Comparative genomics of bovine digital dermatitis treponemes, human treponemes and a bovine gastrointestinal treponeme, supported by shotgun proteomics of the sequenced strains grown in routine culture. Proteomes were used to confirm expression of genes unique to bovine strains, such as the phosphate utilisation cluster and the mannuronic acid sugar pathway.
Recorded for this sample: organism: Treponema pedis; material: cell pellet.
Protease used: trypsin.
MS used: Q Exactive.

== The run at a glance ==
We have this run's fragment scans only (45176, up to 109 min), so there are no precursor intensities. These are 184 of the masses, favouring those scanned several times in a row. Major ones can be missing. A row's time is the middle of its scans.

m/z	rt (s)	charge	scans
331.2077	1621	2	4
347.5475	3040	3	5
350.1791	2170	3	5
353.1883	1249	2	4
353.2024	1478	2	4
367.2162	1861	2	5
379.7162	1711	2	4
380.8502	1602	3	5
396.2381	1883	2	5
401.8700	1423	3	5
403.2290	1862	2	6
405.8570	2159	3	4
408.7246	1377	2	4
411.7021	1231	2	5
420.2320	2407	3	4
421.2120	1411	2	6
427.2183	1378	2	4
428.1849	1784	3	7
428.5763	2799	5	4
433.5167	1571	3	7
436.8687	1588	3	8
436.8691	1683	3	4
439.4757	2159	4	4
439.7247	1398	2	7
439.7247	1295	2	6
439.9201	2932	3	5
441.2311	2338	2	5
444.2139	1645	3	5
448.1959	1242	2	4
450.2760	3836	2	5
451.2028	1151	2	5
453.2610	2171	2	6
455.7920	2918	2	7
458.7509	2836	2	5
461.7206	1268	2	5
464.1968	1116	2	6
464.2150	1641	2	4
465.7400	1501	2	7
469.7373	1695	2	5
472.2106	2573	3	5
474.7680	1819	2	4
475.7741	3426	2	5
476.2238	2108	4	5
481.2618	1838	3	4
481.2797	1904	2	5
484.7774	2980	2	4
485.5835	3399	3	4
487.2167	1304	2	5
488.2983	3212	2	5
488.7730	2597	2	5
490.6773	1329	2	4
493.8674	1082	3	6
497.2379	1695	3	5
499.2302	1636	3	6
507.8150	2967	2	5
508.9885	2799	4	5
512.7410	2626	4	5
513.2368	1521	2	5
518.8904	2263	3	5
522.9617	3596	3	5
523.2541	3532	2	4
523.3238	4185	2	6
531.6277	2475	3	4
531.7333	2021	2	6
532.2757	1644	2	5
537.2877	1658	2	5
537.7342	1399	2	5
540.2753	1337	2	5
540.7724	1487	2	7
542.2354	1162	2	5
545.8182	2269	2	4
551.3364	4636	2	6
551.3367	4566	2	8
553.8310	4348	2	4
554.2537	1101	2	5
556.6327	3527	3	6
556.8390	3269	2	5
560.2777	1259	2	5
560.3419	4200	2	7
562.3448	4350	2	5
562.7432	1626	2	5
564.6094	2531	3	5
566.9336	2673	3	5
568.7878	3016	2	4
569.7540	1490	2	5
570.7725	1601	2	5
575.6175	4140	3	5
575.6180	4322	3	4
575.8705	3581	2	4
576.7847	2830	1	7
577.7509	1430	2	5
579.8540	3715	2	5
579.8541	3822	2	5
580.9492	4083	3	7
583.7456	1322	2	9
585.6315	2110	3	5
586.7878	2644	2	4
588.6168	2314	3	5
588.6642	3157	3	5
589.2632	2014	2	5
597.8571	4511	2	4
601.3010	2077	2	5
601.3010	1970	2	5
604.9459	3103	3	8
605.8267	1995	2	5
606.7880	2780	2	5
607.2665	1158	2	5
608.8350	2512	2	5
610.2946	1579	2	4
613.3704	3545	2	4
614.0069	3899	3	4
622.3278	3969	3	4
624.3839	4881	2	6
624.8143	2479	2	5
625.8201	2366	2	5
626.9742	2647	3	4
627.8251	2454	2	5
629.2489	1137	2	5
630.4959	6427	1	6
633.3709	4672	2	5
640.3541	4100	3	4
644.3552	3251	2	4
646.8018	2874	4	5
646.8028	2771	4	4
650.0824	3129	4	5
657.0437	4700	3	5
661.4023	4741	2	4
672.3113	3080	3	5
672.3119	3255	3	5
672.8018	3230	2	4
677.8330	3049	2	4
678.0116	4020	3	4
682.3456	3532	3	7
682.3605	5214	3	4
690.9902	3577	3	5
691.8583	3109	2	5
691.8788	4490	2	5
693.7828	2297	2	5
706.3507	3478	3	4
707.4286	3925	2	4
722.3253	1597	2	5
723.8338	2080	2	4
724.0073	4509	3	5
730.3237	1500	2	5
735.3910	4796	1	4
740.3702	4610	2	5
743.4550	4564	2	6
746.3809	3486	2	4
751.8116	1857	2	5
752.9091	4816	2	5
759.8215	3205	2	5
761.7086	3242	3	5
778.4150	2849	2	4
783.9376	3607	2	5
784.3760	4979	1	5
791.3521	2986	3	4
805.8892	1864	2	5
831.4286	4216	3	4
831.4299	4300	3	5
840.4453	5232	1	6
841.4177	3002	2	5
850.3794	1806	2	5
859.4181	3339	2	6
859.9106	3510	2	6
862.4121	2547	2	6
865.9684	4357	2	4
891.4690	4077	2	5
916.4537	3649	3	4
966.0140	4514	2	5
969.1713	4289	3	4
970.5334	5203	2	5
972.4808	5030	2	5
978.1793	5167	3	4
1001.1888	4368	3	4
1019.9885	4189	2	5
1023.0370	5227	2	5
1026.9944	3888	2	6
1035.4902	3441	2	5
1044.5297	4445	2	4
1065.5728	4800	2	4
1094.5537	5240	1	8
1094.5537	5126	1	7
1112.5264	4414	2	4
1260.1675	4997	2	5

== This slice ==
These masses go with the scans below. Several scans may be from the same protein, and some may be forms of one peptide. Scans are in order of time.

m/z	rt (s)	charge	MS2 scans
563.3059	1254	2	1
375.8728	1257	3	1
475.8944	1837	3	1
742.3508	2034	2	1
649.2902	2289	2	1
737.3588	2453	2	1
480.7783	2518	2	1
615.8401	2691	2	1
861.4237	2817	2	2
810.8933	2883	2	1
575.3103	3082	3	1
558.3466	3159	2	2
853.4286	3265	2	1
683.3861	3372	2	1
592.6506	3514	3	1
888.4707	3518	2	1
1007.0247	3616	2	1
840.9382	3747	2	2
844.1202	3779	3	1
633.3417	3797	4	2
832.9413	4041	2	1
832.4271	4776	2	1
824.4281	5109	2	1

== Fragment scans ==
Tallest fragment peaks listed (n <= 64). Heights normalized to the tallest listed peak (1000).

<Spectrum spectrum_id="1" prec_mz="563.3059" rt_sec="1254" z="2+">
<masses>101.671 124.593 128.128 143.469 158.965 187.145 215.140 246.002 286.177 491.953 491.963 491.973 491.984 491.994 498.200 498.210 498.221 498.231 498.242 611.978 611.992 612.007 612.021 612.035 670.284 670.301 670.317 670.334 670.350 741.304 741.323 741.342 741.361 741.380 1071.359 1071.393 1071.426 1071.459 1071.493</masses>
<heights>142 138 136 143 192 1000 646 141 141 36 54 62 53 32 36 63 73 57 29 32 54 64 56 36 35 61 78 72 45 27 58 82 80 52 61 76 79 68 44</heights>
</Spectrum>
Explained peaks: 670.334 y7, 741.361 y8, 215.140 b2, 286.177 b3, 187.145 a2
Leading candidate: TLAVAGHGQSGK (prob. 0.90)
Protein: Elongation factor G (TPE_1984, S6A120, Treponema pedis)

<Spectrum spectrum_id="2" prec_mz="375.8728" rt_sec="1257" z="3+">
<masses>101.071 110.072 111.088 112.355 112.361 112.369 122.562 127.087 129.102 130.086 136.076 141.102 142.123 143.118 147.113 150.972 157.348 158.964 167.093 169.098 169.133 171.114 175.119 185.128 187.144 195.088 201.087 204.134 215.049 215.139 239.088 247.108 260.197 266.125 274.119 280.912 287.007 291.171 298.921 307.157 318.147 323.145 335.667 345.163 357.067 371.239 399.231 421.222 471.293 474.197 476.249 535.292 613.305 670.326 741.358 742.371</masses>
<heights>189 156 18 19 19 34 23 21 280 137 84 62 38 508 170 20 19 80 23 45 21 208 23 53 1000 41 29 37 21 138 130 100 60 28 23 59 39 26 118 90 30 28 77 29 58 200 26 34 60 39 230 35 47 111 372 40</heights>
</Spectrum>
The same neutral mass as scan 1, at another charge and at about the same time. Shared peaks include scan 1's b2, y7 and y8.
Explained peaks: 147.113 y1, 204.134 y2, 476.249 y5, 613.305 y6, 307.157 y6²⁺, 670.326 y7, 335.667 y7²⁺, 741.358 y8, 215.139 b2, 129.102 y1-H2O, 130.086 y1-NH3, 187.144 a2, 143.118 int. AV-CO, 167.093 int. GH-CO, 171.114 int. AV, 185.128 int. LA, 195.088 int. GH, 266.125 int. AGH, 323.145 int. HGQ, 101.071 immonium Q, 110.072 immonium H
Leading candidate: TLAVAGHGQSGK (prob. 0.99)
Protein: Elongation factor G (TPE_1984, S6A120, Treponema pedis)

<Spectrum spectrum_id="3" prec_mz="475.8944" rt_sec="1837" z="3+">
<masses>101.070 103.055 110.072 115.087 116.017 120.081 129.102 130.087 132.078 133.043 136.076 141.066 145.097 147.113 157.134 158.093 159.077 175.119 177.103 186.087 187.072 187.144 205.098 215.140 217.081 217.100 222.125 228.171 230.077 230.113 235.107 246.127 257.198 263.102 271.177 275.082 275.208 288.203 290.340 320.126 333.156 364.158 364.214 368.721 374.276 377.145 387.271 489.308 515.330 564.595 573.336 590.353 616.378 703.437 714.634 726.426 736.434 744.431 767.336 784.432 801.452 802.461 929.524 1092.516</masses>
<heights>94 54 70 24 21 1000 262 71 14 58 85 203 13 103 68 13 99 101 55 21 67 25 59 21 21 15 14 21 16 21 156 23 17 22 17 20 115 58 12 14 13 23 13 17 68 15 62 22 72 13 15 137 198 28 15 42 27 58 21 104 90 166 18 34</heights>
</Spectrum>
Explained peaks: 147.113 y1, 275.208 y2, 374.276 y3, 489.308 y4, 590.353 y5, 703.437 y6, 187.072 b2, 129.102 y1-H2O, 130.087 y1-NH3, 257.198 y2-H2O, 159.077 a2, 377.145 int. FDN, 120.081 immonium F, 133.043 immonium C(cam)
Leading candidate: ADFDNC[+57.0215]ITDVKK (prob. 0.99)
Protein: Elongation factor G (TPE_1984, S6A120, Treponema pedis)
Probable second peptide in the scan: FGQTQVLR (2+), giving 175.119 y1, 205.098 b2, 288.203 y2, 333.156 b3, 387.271 y3, 515.330 y4, 616.378 y5

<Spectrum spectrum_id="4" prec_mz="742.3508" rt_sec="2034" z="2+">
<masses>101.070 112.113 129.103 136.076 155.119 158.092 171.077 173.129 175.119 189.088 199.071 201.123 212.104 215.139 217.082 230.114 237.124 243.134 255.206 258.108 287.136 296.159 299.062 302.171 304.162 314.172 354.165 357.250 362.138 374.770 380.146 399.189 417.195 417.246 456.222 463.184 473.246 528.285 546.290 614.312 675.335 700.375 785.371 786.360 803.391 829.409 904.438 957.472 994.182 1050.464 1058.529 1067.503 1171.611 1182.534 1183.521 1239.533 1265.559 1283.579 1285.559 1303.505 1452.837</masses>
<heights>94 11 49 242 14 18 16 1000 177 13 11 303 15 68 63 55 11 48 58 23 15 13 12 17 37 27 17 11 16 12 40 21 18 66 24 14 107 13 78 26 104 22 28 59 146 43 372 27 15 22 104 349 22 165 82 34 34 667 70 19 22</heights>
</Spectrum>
Explained peaks: 175.119 y1, 304.162 y2, 417.246 y3, 546.290 y4, 675.335 y5, 803.391 y6, 904.438 y7, 1067.503 y8, 1182.534 y9, 1283.579 y10, 201.123 b2, 302.171 b3, 417.195 b4, 158.092 y1-NH3, 287.136 y2-NH3, 528.285 y4-H2O, 786.360 y6-NH3, 1265.559 y10-H2O, 399.189 b4-H2O, 173.129 a2, 189.088 int. TD-CO, 199.071 int. TD-H2O, 212.104 int. TQ-H2O, 217.082 int. TD, 230.114 int. TQ, 258.108 int. QE, 362.138 int. TDY-H2O, 380.146 int. TDY, 101.070 immonium Q, 136.076 immonium Y
Leading candidate: TVTDYTQEEIER (prob. 0.99)
Protein: Elongation factor G (TPE_1984, S6A120, Treponema pedis)
Probable second peptide in the scan: EIAITQEQVPSNR (2+), giving 243.134 b2, 314.172 b3, 473.246 y4, 700.375 y6, 957.472 y8, 1058.529 y9, 1171.611 y10

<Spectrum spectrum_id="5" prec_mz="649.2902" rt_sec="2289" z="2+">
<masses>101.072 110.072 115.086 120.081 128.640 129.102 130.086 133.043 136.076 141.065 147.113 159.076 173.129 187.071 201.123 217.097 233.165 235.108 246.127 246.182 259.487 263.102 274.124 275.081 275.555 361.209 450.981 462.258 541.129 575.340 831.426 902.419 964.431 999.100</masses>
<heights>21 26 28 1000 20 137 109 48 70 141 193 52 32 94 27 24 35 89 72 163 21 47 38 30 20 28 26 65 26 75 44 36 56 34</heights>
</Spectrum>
Against scan 3, the neutral mass is about 128.10 Da lighter. The peaks in common include scan 3's b2 and y1. Shifted by that mass: scan 3's y3 to 246.182 (y2 here), y4 to 361.209 (y3 here), y5 to 462.258 (y4 here), y6 to 575.340 (y5 here).
Explained peaks: 147.113 y1, 246.182 y2, 361.209 y3, 462.258 y4, 575.340 y5, 187.071 b2, 129.102 y1-H2O, 130.086 y1-NH3, 159.076 a2, 235.108 int. DF-CO, 246.127 int. C[+57.0215]I-CO, 263.102 int. DF, 274.124 int. C[+57.0215]I, 275.081 int. NC[+57.0215], 120.081 immonium F, 133.043 immonium C(cam)
Leading candidate: ADFDNC[+57.0215]ITDVK (prob. 0.99)
Protein: Elongation factor G (TPE_1984, S6A120, Treponema pedis)

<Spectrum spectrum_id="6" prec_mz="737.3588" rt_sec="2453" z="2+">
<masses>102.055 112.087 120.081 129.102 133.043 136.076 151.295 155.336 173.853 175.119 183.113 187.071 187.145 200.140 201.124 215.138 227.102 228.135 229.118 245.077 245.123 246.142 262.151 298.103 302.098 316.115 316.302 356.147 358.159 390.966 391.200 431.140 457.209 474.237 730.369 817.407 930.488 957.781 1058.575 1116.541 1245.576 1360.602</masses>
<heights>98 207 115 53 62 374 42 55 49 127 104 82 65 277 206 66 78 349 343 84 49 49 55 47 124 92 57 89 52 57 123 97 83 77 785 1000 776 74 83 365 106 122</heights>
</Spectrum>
Explained peaks: 175.119 y1, 262.151 y2, 730.369 y6, 817.407 y7, 930.488 y8, 1116.541 y10, 1245.576 y11, 1360.602 y12, 229.118 b2, 358.159 b3, 245.123 y2-NH3, 201.124 a2, 187.071 int. EG, 227.102 int. PE, 245.077 int. DE, 298.103 int. EGE-H2O, 302.098 int. DEG, 316.115 int. EGE, 356.147 int. PEE, 431.140 int. DEGE, 102.055 immonium E, 112.087 immonium R-NH3
Leading candidate: IDEGELSPEEISR (prob. 0.99)
Protein: Elongation factor G (TPE_1984, S6A120, Treponema pedis)

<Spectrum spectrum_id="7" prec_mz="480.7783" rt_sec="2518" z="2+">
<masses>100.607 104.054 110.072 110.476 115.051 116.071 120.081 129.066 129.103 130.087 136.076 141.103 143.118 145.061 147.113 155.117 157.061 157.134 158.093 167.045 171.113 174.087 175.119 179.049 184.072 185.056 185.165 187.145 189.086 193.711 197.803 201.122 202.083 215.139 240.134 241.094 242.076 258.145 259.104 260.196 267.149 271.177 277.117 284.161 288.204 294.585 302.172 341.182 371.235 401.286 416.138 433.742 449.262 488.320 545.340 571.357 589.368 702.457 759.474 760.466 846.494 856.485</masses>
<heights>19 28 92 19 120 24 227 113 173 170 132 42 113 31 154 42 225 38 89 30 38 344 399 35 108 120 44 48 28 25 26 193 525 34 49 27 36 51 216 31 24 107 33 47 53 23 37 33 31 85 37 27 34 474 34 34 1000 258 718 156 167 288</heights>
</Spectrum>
Explained peaks: 175.119 y1, 288.204 y2, 401.286 y3, 488.320 y4, 589.368 y5, 702.457 y6, 759.474 y7, 202.083 b2, 259.104 b3, 158.093 y1-NH3, 271.177 y2-NH3, 571.357 y5-H2O, 371.235 y7-H2O²⁺, 184.072 b2-H2O, 185.056 b2-NH3, 241.094 b3-H2O, 242.076 b3-NH3, 174.087 a2, 143.118 int. GL-CO, 145.061 int. SG, 171.113 int. GL, 187.145 int. LT-CO, 189.086 int. TS, 201.122 int. SL, 215.139 int. LT, 240.134 int. SGL-H2O, 258.145 int. SGL, 284.161 int. LTS-H2O, 302.172 int. LTS
Leading candidate: NSGLTSLLR (prob. 0.99)
Protein: Elongation factor G (TPE_1984, S6A120, Treponema pedis)

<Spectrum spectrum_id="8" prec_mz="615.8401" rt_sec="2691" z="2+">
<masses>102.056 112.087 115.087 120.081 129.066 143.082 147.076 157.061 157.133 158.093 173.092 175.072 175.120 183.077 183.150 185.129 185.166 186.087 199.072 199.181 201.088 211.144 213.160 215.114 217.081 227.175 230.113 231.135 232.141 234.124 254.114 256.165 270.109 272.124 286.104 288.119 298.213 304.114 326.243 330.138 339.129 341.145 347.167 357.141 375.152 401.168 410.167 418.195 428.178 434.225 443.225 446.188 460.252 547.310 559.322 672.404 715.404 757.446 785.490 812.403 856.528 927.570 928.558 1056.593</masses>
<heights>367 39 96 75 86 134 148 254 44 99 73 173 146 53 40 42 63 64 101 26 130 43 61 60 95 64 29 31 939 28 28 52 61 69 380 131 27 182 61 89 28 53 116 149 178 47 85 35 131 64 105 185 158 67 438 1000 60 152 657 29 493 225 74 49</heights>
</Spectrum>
Explained peaks: 175.120 y1, 232.141 y2, 347.167 y3, 460.252 y4, 559.322 y5, 672.404 y6, 785.490 y7, 856.528 y8, 927.570 y9, 175.072 b2, 304.114 b3, 375.152 b4, 446.188 b5, 158.093 y1-NH3, 215.114 y2-NH3, 330.138 y3-NH3, 443.225 y4-NH3, 157.061 b2-H2O, 286.104 b3-H2O, 357.141 b4-H2O, 428.178 b5-H2O, 147.076 a2, 418.195 a5, 115.087 int. AA-CO, 143.082 int. AA, 157.133 int. AI-CO, 173.092 int. EA-CO, 183.077 int. EA-H2O, 185.129 int. AI, 185.166 int. IV-CO, 199.072 int. SE-H2O, 199.181 int. II-CO, 201.088 int. EA, 213.160 int. IV, 217.081 int. SE, 227.175 int. II, 254.114 int. EAA-H2O, 256.165 int. AAI, 270.109 int. SEA-H2O, 272.124 int. EAA, 288.119 int. SEA, 298.213 int. AII, 326.243 int. IIV, 102.056 immonium E, 112.087 immonium R-NH3
Leading candidate: SSEAAIIVLDGR (prob. 0.99)
Protein: Elongation factor G (TPE_1984, S6A120, Treponema pedis)

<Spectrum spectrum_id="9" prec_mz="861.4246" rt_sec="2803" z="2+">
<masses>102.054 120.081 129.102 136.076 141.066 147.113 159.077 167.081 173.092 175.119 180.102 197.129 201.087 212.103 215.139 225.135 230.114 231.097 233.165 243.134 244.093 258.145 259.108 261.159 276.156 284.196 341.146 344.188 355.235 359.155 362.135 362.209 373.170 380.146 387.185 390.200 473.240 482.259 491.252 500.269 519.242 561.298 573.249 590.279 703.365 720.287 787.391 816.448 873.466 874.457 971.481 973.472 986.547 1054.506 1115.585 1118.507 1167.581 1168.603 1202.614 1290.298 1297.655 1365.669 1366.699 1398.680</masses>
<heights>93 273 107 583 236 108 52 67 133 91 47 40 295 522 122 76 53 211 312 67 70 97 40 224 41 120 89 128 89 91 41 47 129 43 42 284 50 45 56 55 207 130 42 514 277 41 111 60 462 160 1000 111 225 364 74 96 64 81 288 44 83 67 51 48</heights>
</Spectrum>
Explained peaks: 175.119 y1, 561.298 y5, 787.391 y7, 971.481 y9, 1118.507 y10, 261.159 b2, 362.209 b3, 491.252 b4, 473.240 b4-H2O, 233.165 a2, 258.145 int. GSL, 387.185 int. EGSL, 102.054 immonium E, 120.081 immonium F
Leading candidate: FITEIM[+15.9949]PSPEGSLER (prob. 0.99)
Protein: Elongation factor G (TPE_1984, S6A120, Treponema pedis)

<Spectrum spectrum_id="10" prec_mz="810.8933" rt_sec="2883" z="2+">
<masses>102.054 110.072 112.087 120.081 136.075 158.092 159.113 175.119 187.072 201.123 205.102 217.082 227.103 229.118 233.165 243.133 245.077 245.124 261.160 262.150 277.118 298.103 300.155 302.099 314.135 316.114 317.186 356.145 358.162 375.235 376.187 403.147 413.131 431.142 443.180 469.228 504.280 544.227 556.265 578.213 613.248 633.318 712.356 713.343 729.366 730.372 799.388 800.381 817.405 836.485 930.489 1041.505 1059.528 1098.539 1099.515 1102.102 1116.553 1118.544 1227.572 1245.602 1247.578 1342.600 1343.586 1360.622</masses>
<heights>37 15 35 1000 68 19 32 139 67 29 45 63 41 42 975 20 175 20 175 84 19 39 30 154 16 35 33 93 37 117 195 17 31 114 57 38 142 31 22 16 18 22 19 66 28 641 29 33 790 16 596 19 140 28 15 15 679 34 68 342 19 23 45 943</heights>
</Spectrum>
Compared with scan 6, this peptide measures about 147.07 Da heavier. Recurring here: scan 6's y1, y2, y6, y7, y8, y10, y11 and y12. Shifted by that mass: scan 6's b2 to 376.187 (b3 here).
Explained peaks: 175.119 y1, 262.150 y2, 375.235 y3, 504.280 y4, 633.318 y5, 730.372 y6, 817.405 y7, 930.489 y8, 1059.528 y9, 1116.553 y10, 1245.602 y11, 1360.622 y12, 261.160 b2, 376.187 b3, 158.092 y1-NH3, 245.124 y2-NH3, 712.356 y6-H2O, 713.343 y6-NH3, 799.388 y7-H2O, 800.381 y7-NH3, 1098.539 y10-H2O, 1342.600 y12-H2O, 1343.586 y12-NH3, 233.165 a2, 187.072 int. EG, 201.123 int. LS, 217.082 int. DE-CO, 227.103 int. PE, 229.118 int. ID, 243.133 int. EL, 245.077 int. DE, 298.103 int. EGE-H2O, 300.155 int. GEL, 302.099 int. DEG, 314.135 int. SPE, 316.114 int. EGE, 356.145 int. PEE, 358.162 int. IDE, 431.142 int. DEGE, 443.180 int. SPEE, 469.228 int. PEEI, 556.265 int. PEEIS, 102.054 immonium E, 112.087 immonium R-NH3, 120.081 immonium F
Leading candidate: FIDEGELSPEEISR (prob. 0.99)
Protein: Elongation factor G (TPE_1984, S6A120, Treponema pedis)

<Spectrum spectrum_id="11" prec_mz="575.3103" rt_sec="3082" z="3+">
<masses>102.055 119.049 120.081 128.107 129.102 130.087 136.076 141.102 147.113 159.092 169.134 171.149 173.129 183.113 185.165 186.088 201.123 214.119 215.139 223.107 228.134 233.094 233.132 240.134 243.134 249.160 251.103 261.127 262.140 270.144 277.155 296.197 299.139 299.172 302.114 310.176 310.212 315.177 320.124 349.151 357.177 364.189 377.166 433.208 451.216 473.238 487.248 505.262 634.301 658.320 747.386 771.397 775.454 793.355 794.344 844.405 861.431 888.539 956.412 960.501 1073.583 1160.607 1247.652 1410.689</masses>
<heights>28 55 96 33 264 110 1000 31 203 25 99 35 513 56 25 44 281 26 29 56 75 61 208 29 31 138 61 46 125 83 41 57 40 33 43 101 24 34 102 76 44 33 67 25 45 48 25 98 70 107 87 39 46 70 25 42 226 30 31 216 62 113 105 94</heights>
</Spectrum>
Explained peaks: 147.113 y1, 262.140 y2, 377.166 y3, 505.262 y4, 634.301 y5, 747.386 y6, 861.431 y7, 960.501 y8, 1073.583 y9, 1160.607 y10, 1247.652 y11, 201.123 b2, 129.102 y1-H2O, 130.087 y1-NH3, 487.248 y4-H2O, 844.405 y7-NH3, 183.113 b2-H2O, 296.197 b3-H2O, 173.129 a2, 214.119 int. VN, 215.139 int. LE-CO, 223.107 int. YS-CO, 228.134 int. NL, 233.094 int. YS-H2O, 243.134 int. LE, 249.160 int. IY-CO, 251.103 int. YS, 277.155 int. IY, 357.177 int. NLE, 364.189 int. SIY, 451.216 int. SIYS, 102.055 immonium E, 136.076 immonium Y
Leading candidate: ISIYSSLVNLEKDDK (prob. 0.99)
Protein: Elongation factor G (TPE_1984, S6A120, Treponema pedis)

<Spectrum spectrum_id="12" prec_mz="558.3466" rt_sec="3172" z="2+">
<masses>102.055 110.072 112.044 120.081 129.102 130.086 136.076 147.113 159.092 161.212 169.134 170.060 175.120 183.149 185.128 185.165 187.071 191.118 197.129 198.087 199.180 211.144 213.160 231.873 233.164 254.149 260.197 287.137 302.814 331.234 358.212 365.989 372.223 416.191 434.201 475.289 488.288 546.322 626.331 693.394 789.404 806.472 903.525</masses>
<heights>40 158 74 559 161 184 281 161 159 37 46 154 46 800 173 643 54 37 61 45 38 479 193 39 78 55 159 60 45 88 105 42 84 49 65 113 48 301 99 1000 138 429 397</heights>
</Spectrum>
Explained peaks: 147.113 y1, 260.197 y2, 331.234 y3, 475.289 y5, 546.322 y6, 693.394 y7, 806.472 y8, 903.525 y9, 213.160 b2, 129.102 y1-H2O, 130.086 y1-NH3, 185.165 a2, 169.134 int. VP-CO, 183.149 int. PL-CO, 185.128 int. AL, 197.129 int. VP, 211.144 int. PL, 287.137 int. AGSA, 358.212 int. PLF, 120.081 immonium F
Leading candidate: IVPLFAGSALK (prob. 0.99)
Protein: Elongation factor G (TPE_1984, S6A120, Treponema pedis)

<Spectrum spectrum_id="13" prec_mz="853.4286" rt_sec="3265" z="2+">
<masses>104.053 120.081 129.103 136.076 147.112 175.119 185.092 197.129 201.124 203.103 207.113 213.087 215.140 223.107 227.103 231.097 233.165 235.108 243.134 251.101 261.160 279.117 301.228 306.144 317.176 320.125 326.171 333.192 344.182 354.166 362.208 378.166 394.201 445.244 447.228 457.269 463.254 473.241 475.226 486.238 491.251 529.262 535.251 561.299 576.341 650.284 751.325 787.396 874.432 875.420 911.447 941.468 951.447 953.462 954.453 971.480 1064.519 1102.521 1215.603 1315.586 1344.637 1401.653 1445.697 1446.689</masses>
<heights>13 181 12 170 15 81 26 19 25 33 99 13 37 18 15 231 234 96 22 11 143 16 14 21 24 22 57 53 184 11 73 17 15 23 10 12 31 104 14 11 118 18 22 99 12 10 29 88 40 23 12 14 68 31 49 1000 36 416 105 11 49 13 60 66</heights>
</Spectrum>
Compared with scan 9, the neutral mass is about 15.99 Da lighter. The peaks in common include scan 9's b2, b3, b4, y1, y5, y7 and y9. Moved by the same mass: scan 9's y10 to 1102.521.
Explained peaks: 175.119 y1, 561.299 y5, 787.396 y7, 394.201 y7²⁺, 874.432 y8, 971.480 y9, 1102.521 y10, 1215.603 y11, 1344.637 y12, 1445.697 y13, 261.160 b2, 362.208 b3, 491.251 b4, 953.462 y9-H2O, 954.453 y9-NH3, 473.241 b4-H2O, 233.165 a2, 463.254 a4, 185.092 int. PS, 197.129 int. IT-H2O, 201.124 int. SL, 203.103 int. TE-CO, 213.087 int. TE-H2O, 215.140 int. IT, 227.103 int. PE, 231.097 int. TE, 243.134 int. EI, 326.171 int. ITE-H2O, 344.182 int. ITE, 457.269 int. ITEI, 475.226 int. TEIM, 104.053 immonium M, 120.081 immonium F, 1446.689 y13 M+1
Leading candidate: FITEIMPSPEGSLER (prob. 0.99)
Protein: Elongation factor G (TPE_1984, S6A120, Treponema pedis)

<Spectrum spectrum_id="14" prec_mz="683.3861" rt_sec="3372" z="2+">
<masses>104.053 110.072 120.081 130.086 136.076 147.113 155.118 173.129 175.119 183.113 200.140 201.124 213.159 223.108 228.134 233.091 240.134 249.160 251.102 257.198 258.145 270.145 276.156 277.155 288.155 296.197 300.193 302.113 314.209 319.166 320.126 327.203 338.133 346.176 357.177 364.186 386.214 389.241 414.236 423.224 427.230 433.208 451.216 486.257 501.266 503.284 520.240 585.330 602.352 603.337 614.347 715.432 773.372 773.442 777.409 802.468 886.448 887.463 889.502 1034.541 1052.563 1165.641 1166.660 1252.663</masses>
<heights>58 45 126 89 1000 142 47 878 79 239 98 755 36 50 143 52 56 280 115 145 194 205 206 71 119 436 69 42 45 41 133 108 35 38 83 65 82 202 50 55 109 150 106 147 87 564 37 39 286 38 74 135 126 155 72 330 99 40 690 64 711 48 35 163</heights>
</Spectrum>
Against scan 11, the neutral mass is about 358.15 Da lighter. The peaks in common include scan 11's b2 and y1. Moved by the same mass: scan 11's y5 to 276.156 (y2 here), y6 to 389.241 (y3 here), y7 to 503.284 (y4 here), y8 to 602.352 (y5 here), y9 to 715.432 (y6 here).
Explained peaks: 147.113 y1, 276.156 y2, 389.241 y3, 503.284 y4, 602.352 y5, 715.432 y6, 802.468 y7, 889.502 y8, 1052.563 y9, 1165.641 y10, 201.124 b2, 314.209 b3, 130.086 y1-NH3, 258.145 y2-H2O, 486.257 y4-NH3, 585.330 y5-NH3, 183.113 b2-H2O, 296.197 b3-H2O, 173.129 a2, 200.140 int. NL-CO, 213.159 int. LV, 223.108 int. YS-CO, 228.134 int. NL, 233.091 int. YS-H2O, 249.160 int. IY-CO, 251.102 int. YS, 270.145 int. SSL-H2O, 277.155 int. IY, 288.155 int. SSL, 300.193 int. SLV, 320.126 int. YSS-H2O, 327.203 int. LVN, 338.133 int. YSS, 346.176 int. SIY-H2O, 357.177 int. NLE, 364.186 int. SIY, 414.236 int. SLVN, 451.216 int. SIYS, 136.076 immonium Y
Leading candidate: ISIYSSLVNLEK (prob. 0.99)
Protein: Elongation factor G (TPE_1984, S6A120, Treponema pedis)

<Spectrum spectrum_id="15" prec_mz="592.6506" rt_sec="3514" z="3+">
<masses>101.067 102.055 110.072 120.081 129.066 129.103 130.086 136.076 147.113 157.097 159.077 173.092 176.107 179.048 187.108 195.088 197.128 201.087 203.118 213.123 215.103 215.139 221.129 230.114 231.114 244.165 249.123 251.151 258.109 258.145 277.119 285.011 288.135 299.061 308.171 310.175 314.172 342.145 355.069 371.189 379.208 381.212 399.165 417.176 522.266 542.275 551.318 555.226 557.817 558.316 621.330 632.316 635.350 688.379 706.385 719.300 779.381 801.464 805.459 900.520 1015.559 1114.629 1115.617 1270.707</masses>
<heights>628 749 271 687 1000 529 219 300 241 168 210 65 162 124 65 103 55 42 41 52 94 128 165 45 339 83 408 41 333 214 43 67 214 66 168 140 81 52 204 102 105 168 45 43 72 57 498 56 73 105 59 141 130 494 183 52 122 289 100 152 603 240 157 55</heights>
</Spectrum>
Explained peaks: 147.113 y1, 310.175 y2, 381.212 y3, 551.318 y5, 688.379 y6, 801.464 y7, 1015.559 y9, 1114.629 y10, 557.817 y10²⁺, 1270.707 y12, 129.066 b2, 258.109 b3, 129.103 y1-H2O, 130.086 y1-NH3, 230.114 a3, 157.097 int. GV, 159.077 int. TG, 173.092 int. AE-CO, 187.108 int. VD-CO, 195.088 int. HG, 201.087 int. AE, 215.103 int. VD, 221.129 int. FT-CO, 231.114 int. FT-H2O, 249.123 int. FT, 251.151 int. LH, 258.145 int. TGV, 277.119 int. EF, 308.171 int. LHG, 314.172 int. VVD, 379.208 int. HGIA, 102.055 immonium E, 110.072 immonium H, 120.081 immonium F, 136.076 immonium Y
Leading candidate: GAEFTGVVDVLHGIAYK (prob. 0.99)
Protein: Elongation factor G (TPE_1984, S6A120, Treponema pedis)

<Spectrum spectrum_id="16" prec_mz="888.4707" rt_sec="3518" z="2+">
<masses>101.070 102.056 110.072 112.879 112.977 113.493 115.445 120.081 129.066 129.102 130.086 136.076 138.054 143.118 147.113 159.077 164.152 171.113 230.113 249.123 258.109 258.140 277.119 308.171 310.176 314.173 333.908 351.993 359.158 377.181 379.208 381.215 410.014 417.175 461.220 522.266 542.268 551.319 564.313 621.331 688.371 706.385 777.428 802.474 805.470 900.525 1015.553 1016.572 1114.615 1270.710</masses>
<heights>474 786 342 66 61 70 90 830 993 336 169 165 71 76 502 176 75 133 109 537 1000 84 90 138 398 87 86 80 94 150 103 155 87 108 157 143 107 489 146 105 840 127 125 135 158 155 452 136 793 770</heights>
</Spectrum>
The same neutral mass as scan 15, in a different charge state and at about the same time. Shared peaks include scan 15's y1, y2, y3, y5, y6, y9, y10 and y12.
Explained peaks: 147.113 y1, 310.176 y2, 381.215 y3, 551.319 y5, 688.371 y6, 900.525 y8, 1015.553 y9, 1114.615 y10, 1270.710 y12, 129.066 b2, 258.109 b3, 129.102 y1-H2O, 130.086 y1-NH3, 101.070 a2, 230.113 a3, 143.118 int. GI-CO, 159.077 int. TG, 171.113 int. GI, 249.123 int. FT, 277.119 int. EF, 308.171 int. LHG, 314.173 int. VVD, 379.208 int. HGIA, 102.056 immonium E, 110.072 immonium H, 120.081 immonium F, 136.076 immonium Y
Leading candidate: GAEFTGVVDVLHGIAYK (prob. 0.99)
Protein: Elongation factor G (TPE_1984, S6A120, Treponema pedis)

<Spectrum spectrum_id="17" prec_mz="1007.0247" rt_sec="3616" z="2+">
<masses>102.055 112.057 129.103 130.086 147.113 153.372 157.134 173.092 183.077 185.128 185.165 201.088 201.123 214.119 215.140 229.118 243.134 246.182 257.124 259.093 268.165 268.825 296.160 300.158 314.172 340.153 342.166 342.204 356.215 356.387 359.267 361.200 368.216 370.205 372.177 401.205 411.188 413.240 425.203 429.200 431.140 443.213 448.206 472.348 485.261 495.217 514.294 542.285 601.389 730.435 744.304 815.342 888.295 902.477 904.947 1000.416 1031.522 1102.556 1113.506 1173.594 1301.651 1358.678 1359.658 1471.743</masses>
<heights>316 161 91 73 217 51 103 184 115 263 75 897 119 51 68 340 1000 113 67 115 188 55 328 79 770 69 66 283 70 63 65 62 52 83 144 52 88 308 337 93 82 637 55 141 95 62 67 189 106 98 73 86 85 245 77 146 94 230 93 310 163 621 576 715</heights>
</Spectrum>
Explained peaks: 147.113 y1, 246.182 y2, 359.267 y3, 472.348 y4, 601.389 y5, 730.435 y6, 902.477 y8, 1031.522 y9, 1102.556 y10, 1173.594 y11, 1301.651 y13, 1358.678 y14, 1471.743 y15, 201.088 b2, 314.172 b3, 443.213 b4, 542.285 b5, 129.103 y1-H2O, 130.086 y1-NH3, 183.077 b2-H2O, 296.160 b3-H2O, 425.203 b4-H2O, 102.055 a1, 173.092 a2, 157.134 int. AL-CO, 185.128 int. AL, 201.123 int. EV-CO, 214.119 int. AAA, 215.140 int. LE-CO, 229.118 int. EV, 243.134 int. LE, 257.124 int. GGAA, 259.093 int. EE, 342.204 int. LEV, 356.215 int. ELL, 372.177 int. EEL, 413.240 int. ALEV, 431.140 int. EGDE, 485.261 int. EELL
Leading candidate: EALEVLGGAAAEGDEELLVK (prob. 0.99)
Protein: Elongation factor G (TPE_1984, S6A120, Treponema pedis)

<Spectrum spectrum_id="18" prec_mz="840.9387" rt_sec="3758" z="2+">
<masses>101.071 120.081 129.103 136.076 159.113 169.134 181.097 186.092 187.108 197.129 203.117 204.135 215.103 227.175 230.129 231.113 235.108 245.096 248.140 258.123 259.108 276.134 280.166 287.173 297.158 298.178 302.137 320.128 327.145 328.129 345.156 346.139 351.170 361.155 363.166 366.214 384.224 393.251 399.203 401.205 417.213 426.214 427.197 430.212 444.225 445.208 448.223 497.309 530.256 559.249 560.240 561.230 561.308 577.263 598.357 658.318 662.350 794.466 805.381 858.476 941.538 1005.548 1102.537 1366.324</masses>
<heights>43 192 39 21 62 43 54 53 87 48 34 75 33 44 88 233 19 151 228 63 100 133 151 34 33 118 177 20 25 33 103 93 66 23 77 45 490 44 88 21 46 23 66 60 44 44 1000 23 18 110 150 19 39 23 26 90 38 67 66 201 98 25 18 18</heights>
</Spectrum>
Explained peaks: 204.135 y2, 351.170 y3, 448.223 y4, 561.308 y5, 662.350 y6, 858.476 y8, 1005.548 y9, 276.134 b2, 363.166 b3, 577.263 b5, 129.103 y1-H2O, 187.108 y2-NH3, 287.173 y3-CH4SO, 384.224 y4-CH4SO, 430.212 y4-H2O, 497.309 y5-CH4SO, 598.357 y6-CH4SO, 258.123 b2-H2O, 259.108 b2-NH3, 345.156 b3-H2O, 346.139 b3-NH3, 444.225 b4-H2O, 445.208 b4-NH3, 559.249 b5-H2O, 560.240 b5-NH3, 658.318 b6-H2O, 805.381 b7-H2O, 101.071 a1, 248.140 a2, 169.134 int. PV-CO, 197.129 int. PV, 215.103 int. VD, 235.108 int. FS, 245.096 int. PM[+15.9949], 280.166 int. PVT-H2O, 298.178 int. PVT, 302.137 int. SVD, 401.205 int. SVDV, 120.081 immonium F
Leading candidate: QFSVDVFPVTIPM[+15.9949]GK (prob. 0.99)
Protein: Elongation factor G (TPE_1984, S6A120, Treponema pedis)

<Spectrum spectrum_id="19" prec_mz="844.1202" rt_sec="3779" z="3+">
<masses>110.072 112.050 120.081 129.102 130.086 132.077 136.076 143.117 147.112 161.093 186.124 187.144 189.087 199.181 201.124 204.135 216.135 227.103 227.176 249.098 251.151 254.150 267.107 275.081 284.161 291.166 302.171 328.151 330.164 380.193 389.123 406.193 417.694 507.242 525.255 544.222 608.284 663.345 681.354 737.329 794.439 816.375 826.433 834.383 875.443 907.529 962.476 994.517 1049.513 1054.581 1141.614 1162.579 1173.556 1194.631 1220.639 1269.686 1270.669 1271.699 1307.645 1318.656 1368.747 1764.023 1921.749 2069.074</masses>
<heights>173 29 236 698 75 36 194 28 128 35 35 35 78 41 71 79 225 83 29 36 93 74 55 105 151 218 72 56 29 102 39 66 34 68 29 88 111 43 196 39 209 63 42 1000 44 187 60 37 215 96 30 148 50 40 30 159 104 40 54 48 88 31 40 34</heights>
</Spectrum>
Explained peaks: 147.112 y1, 204.135 y2, 291.166 y3, 406.193 y4, 507.242 y5, 608.284 y6, 737.329 y7, 834.383 y8, 417.694 y8²⁺, 962.476 y9, 1049.513 y10, 525.255 y10²⁺, 1162.579 y11, 189.087 b2, 302.171 b3, 681.354 b6, 794.439 b7, 907.529 b8, 1054.581 b9, 1141.614 b10, 1269.686 b12, 1368.747 b13, 129.102 y1-H2O, 130.086 y1-NH3, 186.124 y2-H2O, 816.375 y8-H2O, 284.161 b3-H2O, 663.345 b6-H2O, 1194.631 b11-H2O, 161.093 a2, 199.181 int. LI-CO, 201.124 int. SL, 216.135 int. SK, 227.103 int. PE, 227.176 int. LI, 249.098 int. EH-H2O, 251.151 int. HL, 267.107 int. EH, 328.151 int. PET, 380.193 int. IEH, 544.222 int. PETTD, 110.072 immonium H, 120.081 immonium F
Leading candidate: TSLIEHLLFSAGVISKPETTDSGK (prob. 0.99)
Protein: Elongation factor G (TPE_1984, S6A120, Treponema pedis)

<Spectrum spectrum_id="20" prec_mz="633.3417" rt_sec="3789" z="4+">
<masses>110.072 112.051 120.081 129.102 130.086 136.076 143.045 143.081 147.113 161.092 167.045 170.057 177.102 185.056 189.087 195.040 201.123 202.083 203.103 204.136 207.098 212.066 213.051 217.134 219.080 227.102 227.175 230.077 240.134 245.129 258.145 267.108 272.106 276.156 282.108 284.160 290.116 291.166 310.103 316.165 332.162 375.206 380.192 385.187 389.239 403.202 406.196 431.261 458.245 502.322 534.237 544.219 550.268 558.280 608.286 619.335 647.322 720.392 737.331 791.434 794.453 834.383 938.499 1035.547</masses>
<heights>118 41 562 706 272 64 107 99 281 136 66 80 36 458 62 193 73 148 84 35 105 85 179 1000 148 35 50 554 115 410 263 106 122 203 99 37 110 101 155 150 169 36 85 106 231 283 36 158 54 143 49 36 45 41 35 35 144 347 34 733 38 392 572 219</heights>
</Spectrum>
The same neutral mass as scan 19, at another charge and at about the same time. The peaks in common include scan 19's b2, y1, y2, y3, y4, y6, y7 and y8.
Explained peaks: 147.113 y1, 204.136 y2, 291.166 y3, 406.196 y4, 608.286 y6, 737.331 y7, 834.383 y8, 189.087 b2, 129.102 y1-H2O, 130.086 y1-NH3, 284.160 b3-H2O, 161.092 a2, 110.072 immonium H, 120.081 immonium F
Leading candidate: TSLIEHLLFSAGVISKPETTDSGK (prob. 0.90)
Protein: Elongation factor G (TPE_1984, S6A120, Treponema pedis)

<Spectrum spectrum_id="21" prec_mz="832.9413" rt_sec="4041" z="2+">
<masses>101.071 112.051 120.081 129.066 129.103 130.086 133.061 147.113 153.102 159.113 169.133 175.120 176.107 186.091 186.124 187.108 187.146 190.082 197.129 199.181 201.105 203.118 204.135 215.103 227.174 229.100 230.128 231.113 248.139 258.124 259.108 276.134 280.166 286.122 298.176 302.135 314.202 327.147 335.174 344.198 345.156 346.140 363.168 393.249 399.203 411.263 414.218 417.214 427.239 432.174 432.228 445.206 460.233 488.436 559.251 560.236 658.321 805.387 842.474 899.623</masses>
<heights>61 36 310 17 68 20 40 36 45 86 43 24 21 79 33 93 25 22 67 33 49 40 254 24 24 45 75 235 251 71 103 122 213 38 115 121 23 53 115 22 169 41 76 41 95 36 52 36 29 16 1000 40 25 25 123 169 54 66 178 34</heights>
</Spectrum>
Relative to scan 18, this peptide measures about 15.99 Da lighter. Recurring here: that scan's b2, b3 and y2. Moved by the same mass: that scan's y3 to 335.174, y4 to 432.228, y8 to 842.474.
Explained peaks: 147.113 y1, 204.135 y2, 335.174 y3, 432.228 y4, 842.474 y8, 276.134 b2, 363.168 b3, 129.103 y1-H2O, 130.086 y1-NH3, 186.124 y2-H2O, 187.108 y2-NH3, 414.218 y4-H2O, 258.124 b2-H2O, 259.108 b2-NH3, 345.156 b3-H2O, 346.140 b3-NH3, 445.206 b4-NH3, 559.251 b5-H2O, 560.236 b5-NH3, 658.321 b6-H2O, 805.387 b7-H2O, 101.071 a1, 248.139 a2, 169.133 int. PV-CO, 197.129 int. PV, 201.105 int. PM-CO, 215.103 int. VD, 229.100 int. PM, 280.166 int. PVT-H2O, 286.122 int. PMG, 298.176 int. PVT, 302.135 int. SVD, 344.198 int. VFP, 411.263 int. PVTI, 120.081 immonium F
Leading candidate: QFSVDVFPVTIPMGK (prob. 0.99)
Protein: Elongation factor G (TPE_1984, S6A120, Treponema pedis)

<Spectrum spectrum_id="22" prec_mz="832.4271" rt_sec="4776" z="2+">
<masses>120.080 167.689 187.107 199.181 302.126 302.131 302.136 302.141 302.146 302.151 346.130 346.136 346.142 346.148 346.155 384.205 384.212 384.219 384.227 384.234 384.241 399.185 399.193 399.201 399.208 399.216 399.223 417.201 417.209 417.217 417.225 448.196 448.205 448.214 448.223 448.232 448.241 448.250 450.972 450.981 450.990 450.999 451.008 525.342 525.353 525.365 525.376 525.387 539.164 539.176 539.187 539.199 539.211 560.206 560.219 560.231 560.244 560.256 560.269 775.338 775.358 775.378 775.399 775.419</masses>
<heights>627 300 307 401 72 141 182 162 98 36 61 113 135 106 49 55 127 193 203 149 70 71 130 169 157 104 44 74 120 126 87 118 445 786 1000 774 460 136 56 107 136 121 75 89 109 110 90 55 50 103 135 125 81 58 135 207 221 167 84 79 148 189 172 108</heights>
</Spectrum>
Compared with scan 18, the neutral mass is about 17.02 Da lighter. Recurring here: that scan's y4. Shifted by that mass: scan 18's b3 to 346.142, b5 to 560.231.
Explained peaks: 448.223 y4, 346.142 b3, 560.231 b5, 187.107 y2-NH3, 384.227 y4-CH4SO, 120.080 immonium F
Leading candidate: [-17.0265]-QFSVDVFPVTIPM[+15.9949]GK (prob. 0.60); other (prob. 0.40)
Protein: Elongation factor G (TPE_1984, S6A120, Treponema pedis), if the peptide is right

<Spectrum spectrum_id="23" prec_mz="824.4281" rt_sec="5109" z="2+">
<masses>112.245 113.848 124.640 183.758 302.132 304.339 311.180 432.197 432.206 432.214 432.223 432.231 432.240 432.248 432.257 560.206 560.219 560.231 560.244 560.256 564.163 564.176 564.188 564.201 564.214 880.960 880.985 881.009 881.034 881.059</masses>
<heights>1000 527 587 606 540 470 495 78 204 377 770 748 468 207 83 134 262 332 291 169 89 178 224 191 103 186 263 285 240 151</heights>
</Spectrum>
Explained peaks: 432.231 y4, 560.231 b5
Leading candidate: [-17.0265]-QFSVDVFPVTIPMGK (prob. 0.60); other (prob. 0.40)
Protein: Elongation factor G (TPE_1984, S6A120, Treponema pedis), if the peptide is right

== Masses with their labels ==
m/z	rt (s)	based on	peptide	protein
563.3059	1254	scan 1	TLAVAGHGQSGK	Elongation factor G (S6A120)
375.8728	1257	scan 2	TLAVAGHGQSGK	Elongation factor G (S6A120)
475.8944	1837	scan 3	ADFDNC[+57.0215]ITDVKK	Elongation factor G (S6A120)
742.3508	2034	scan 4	TVTDYTQEEIER	Elongation factor G (S6A120)
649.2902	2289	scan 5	ADFDNC[+57.0215]ITDVK	Elongation factor G (S6A120)
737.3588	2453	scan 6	IDEGELSPEEISR	Elongation factor G (S6A120)
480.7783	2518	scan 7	NSGLTSLLR	Elongation factor G (S6A120)
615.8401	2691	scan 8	SSEAAIIVLDGR	Elongation factor G (S6A120)
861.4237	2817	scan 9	FITEIM[+15.9949]PSPEGSLER	Elongation factor G (S6A120)
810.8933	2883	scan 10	FIDEGELSPEEISR	Elongation factor G (S6A120)
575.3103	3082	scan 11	ISIYSSLVNLEKDDK	Elongation factor G (S6A120)
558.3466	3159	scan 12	IVPLFAGSALK	Elongation factor G (S6A120)
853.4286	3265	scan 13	FITEIMPSPEGSLER	Elongation factor G (S6A120)
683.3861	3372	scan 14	ISIYSSLVNLEK	Elongation factor G (S6A120)
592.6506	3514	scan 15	GAEFTGVVDVLHGIAYK	Elongation factor G (S6A120)
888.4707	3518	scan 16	GAEFTGVVDVLHGIAYK	Elongation factor G (S6A120)
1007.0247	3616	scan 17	EALEVLGGAAAEGDEELLVK	Elongation factor G (S6A120)
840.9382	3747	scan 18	QFSVDVFPVTIPM[+15.9949]GK	Elongation factor G (S6A120)
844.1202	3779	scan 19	TSLIEHLLFSAGVISKPETTDSGK	Elongation factor G (S6A120)
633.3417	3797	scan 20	TSLIEHLLFSAGVISKPETTDSGK	Elongation factor G (S6A120)
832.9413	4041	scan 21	QFSVDVFPVTIPMGK	Elongation factor G (S6A120)
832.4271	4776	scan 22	[-17.0265]-QFSVDVFPVTIPM[+15.9949]GK (uncertain)	Elongation factor G (S6A120), if the peptide is right
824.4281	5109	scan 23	[-17.0265]-QFSVDVFPVTIPMGK (uncertain)	Elongation factor G (S6A120), if the peptide is right

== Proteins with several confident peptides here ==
- Scans 1, 2, 3, 4, 5, 6, 7, 8, 9, 10, 11, 12, 13, 14, 15, 16, 17, 18, 19, 20 and 21: 16 peptides of Elongation factor G (TPE_1984, S6A120, Treponema pedis). These scans cover residues 10-57, 59-73, 96-107, 140-183, 204-237 and 248-282 of its 692 residues. Scans 22 and 23 may belong here too.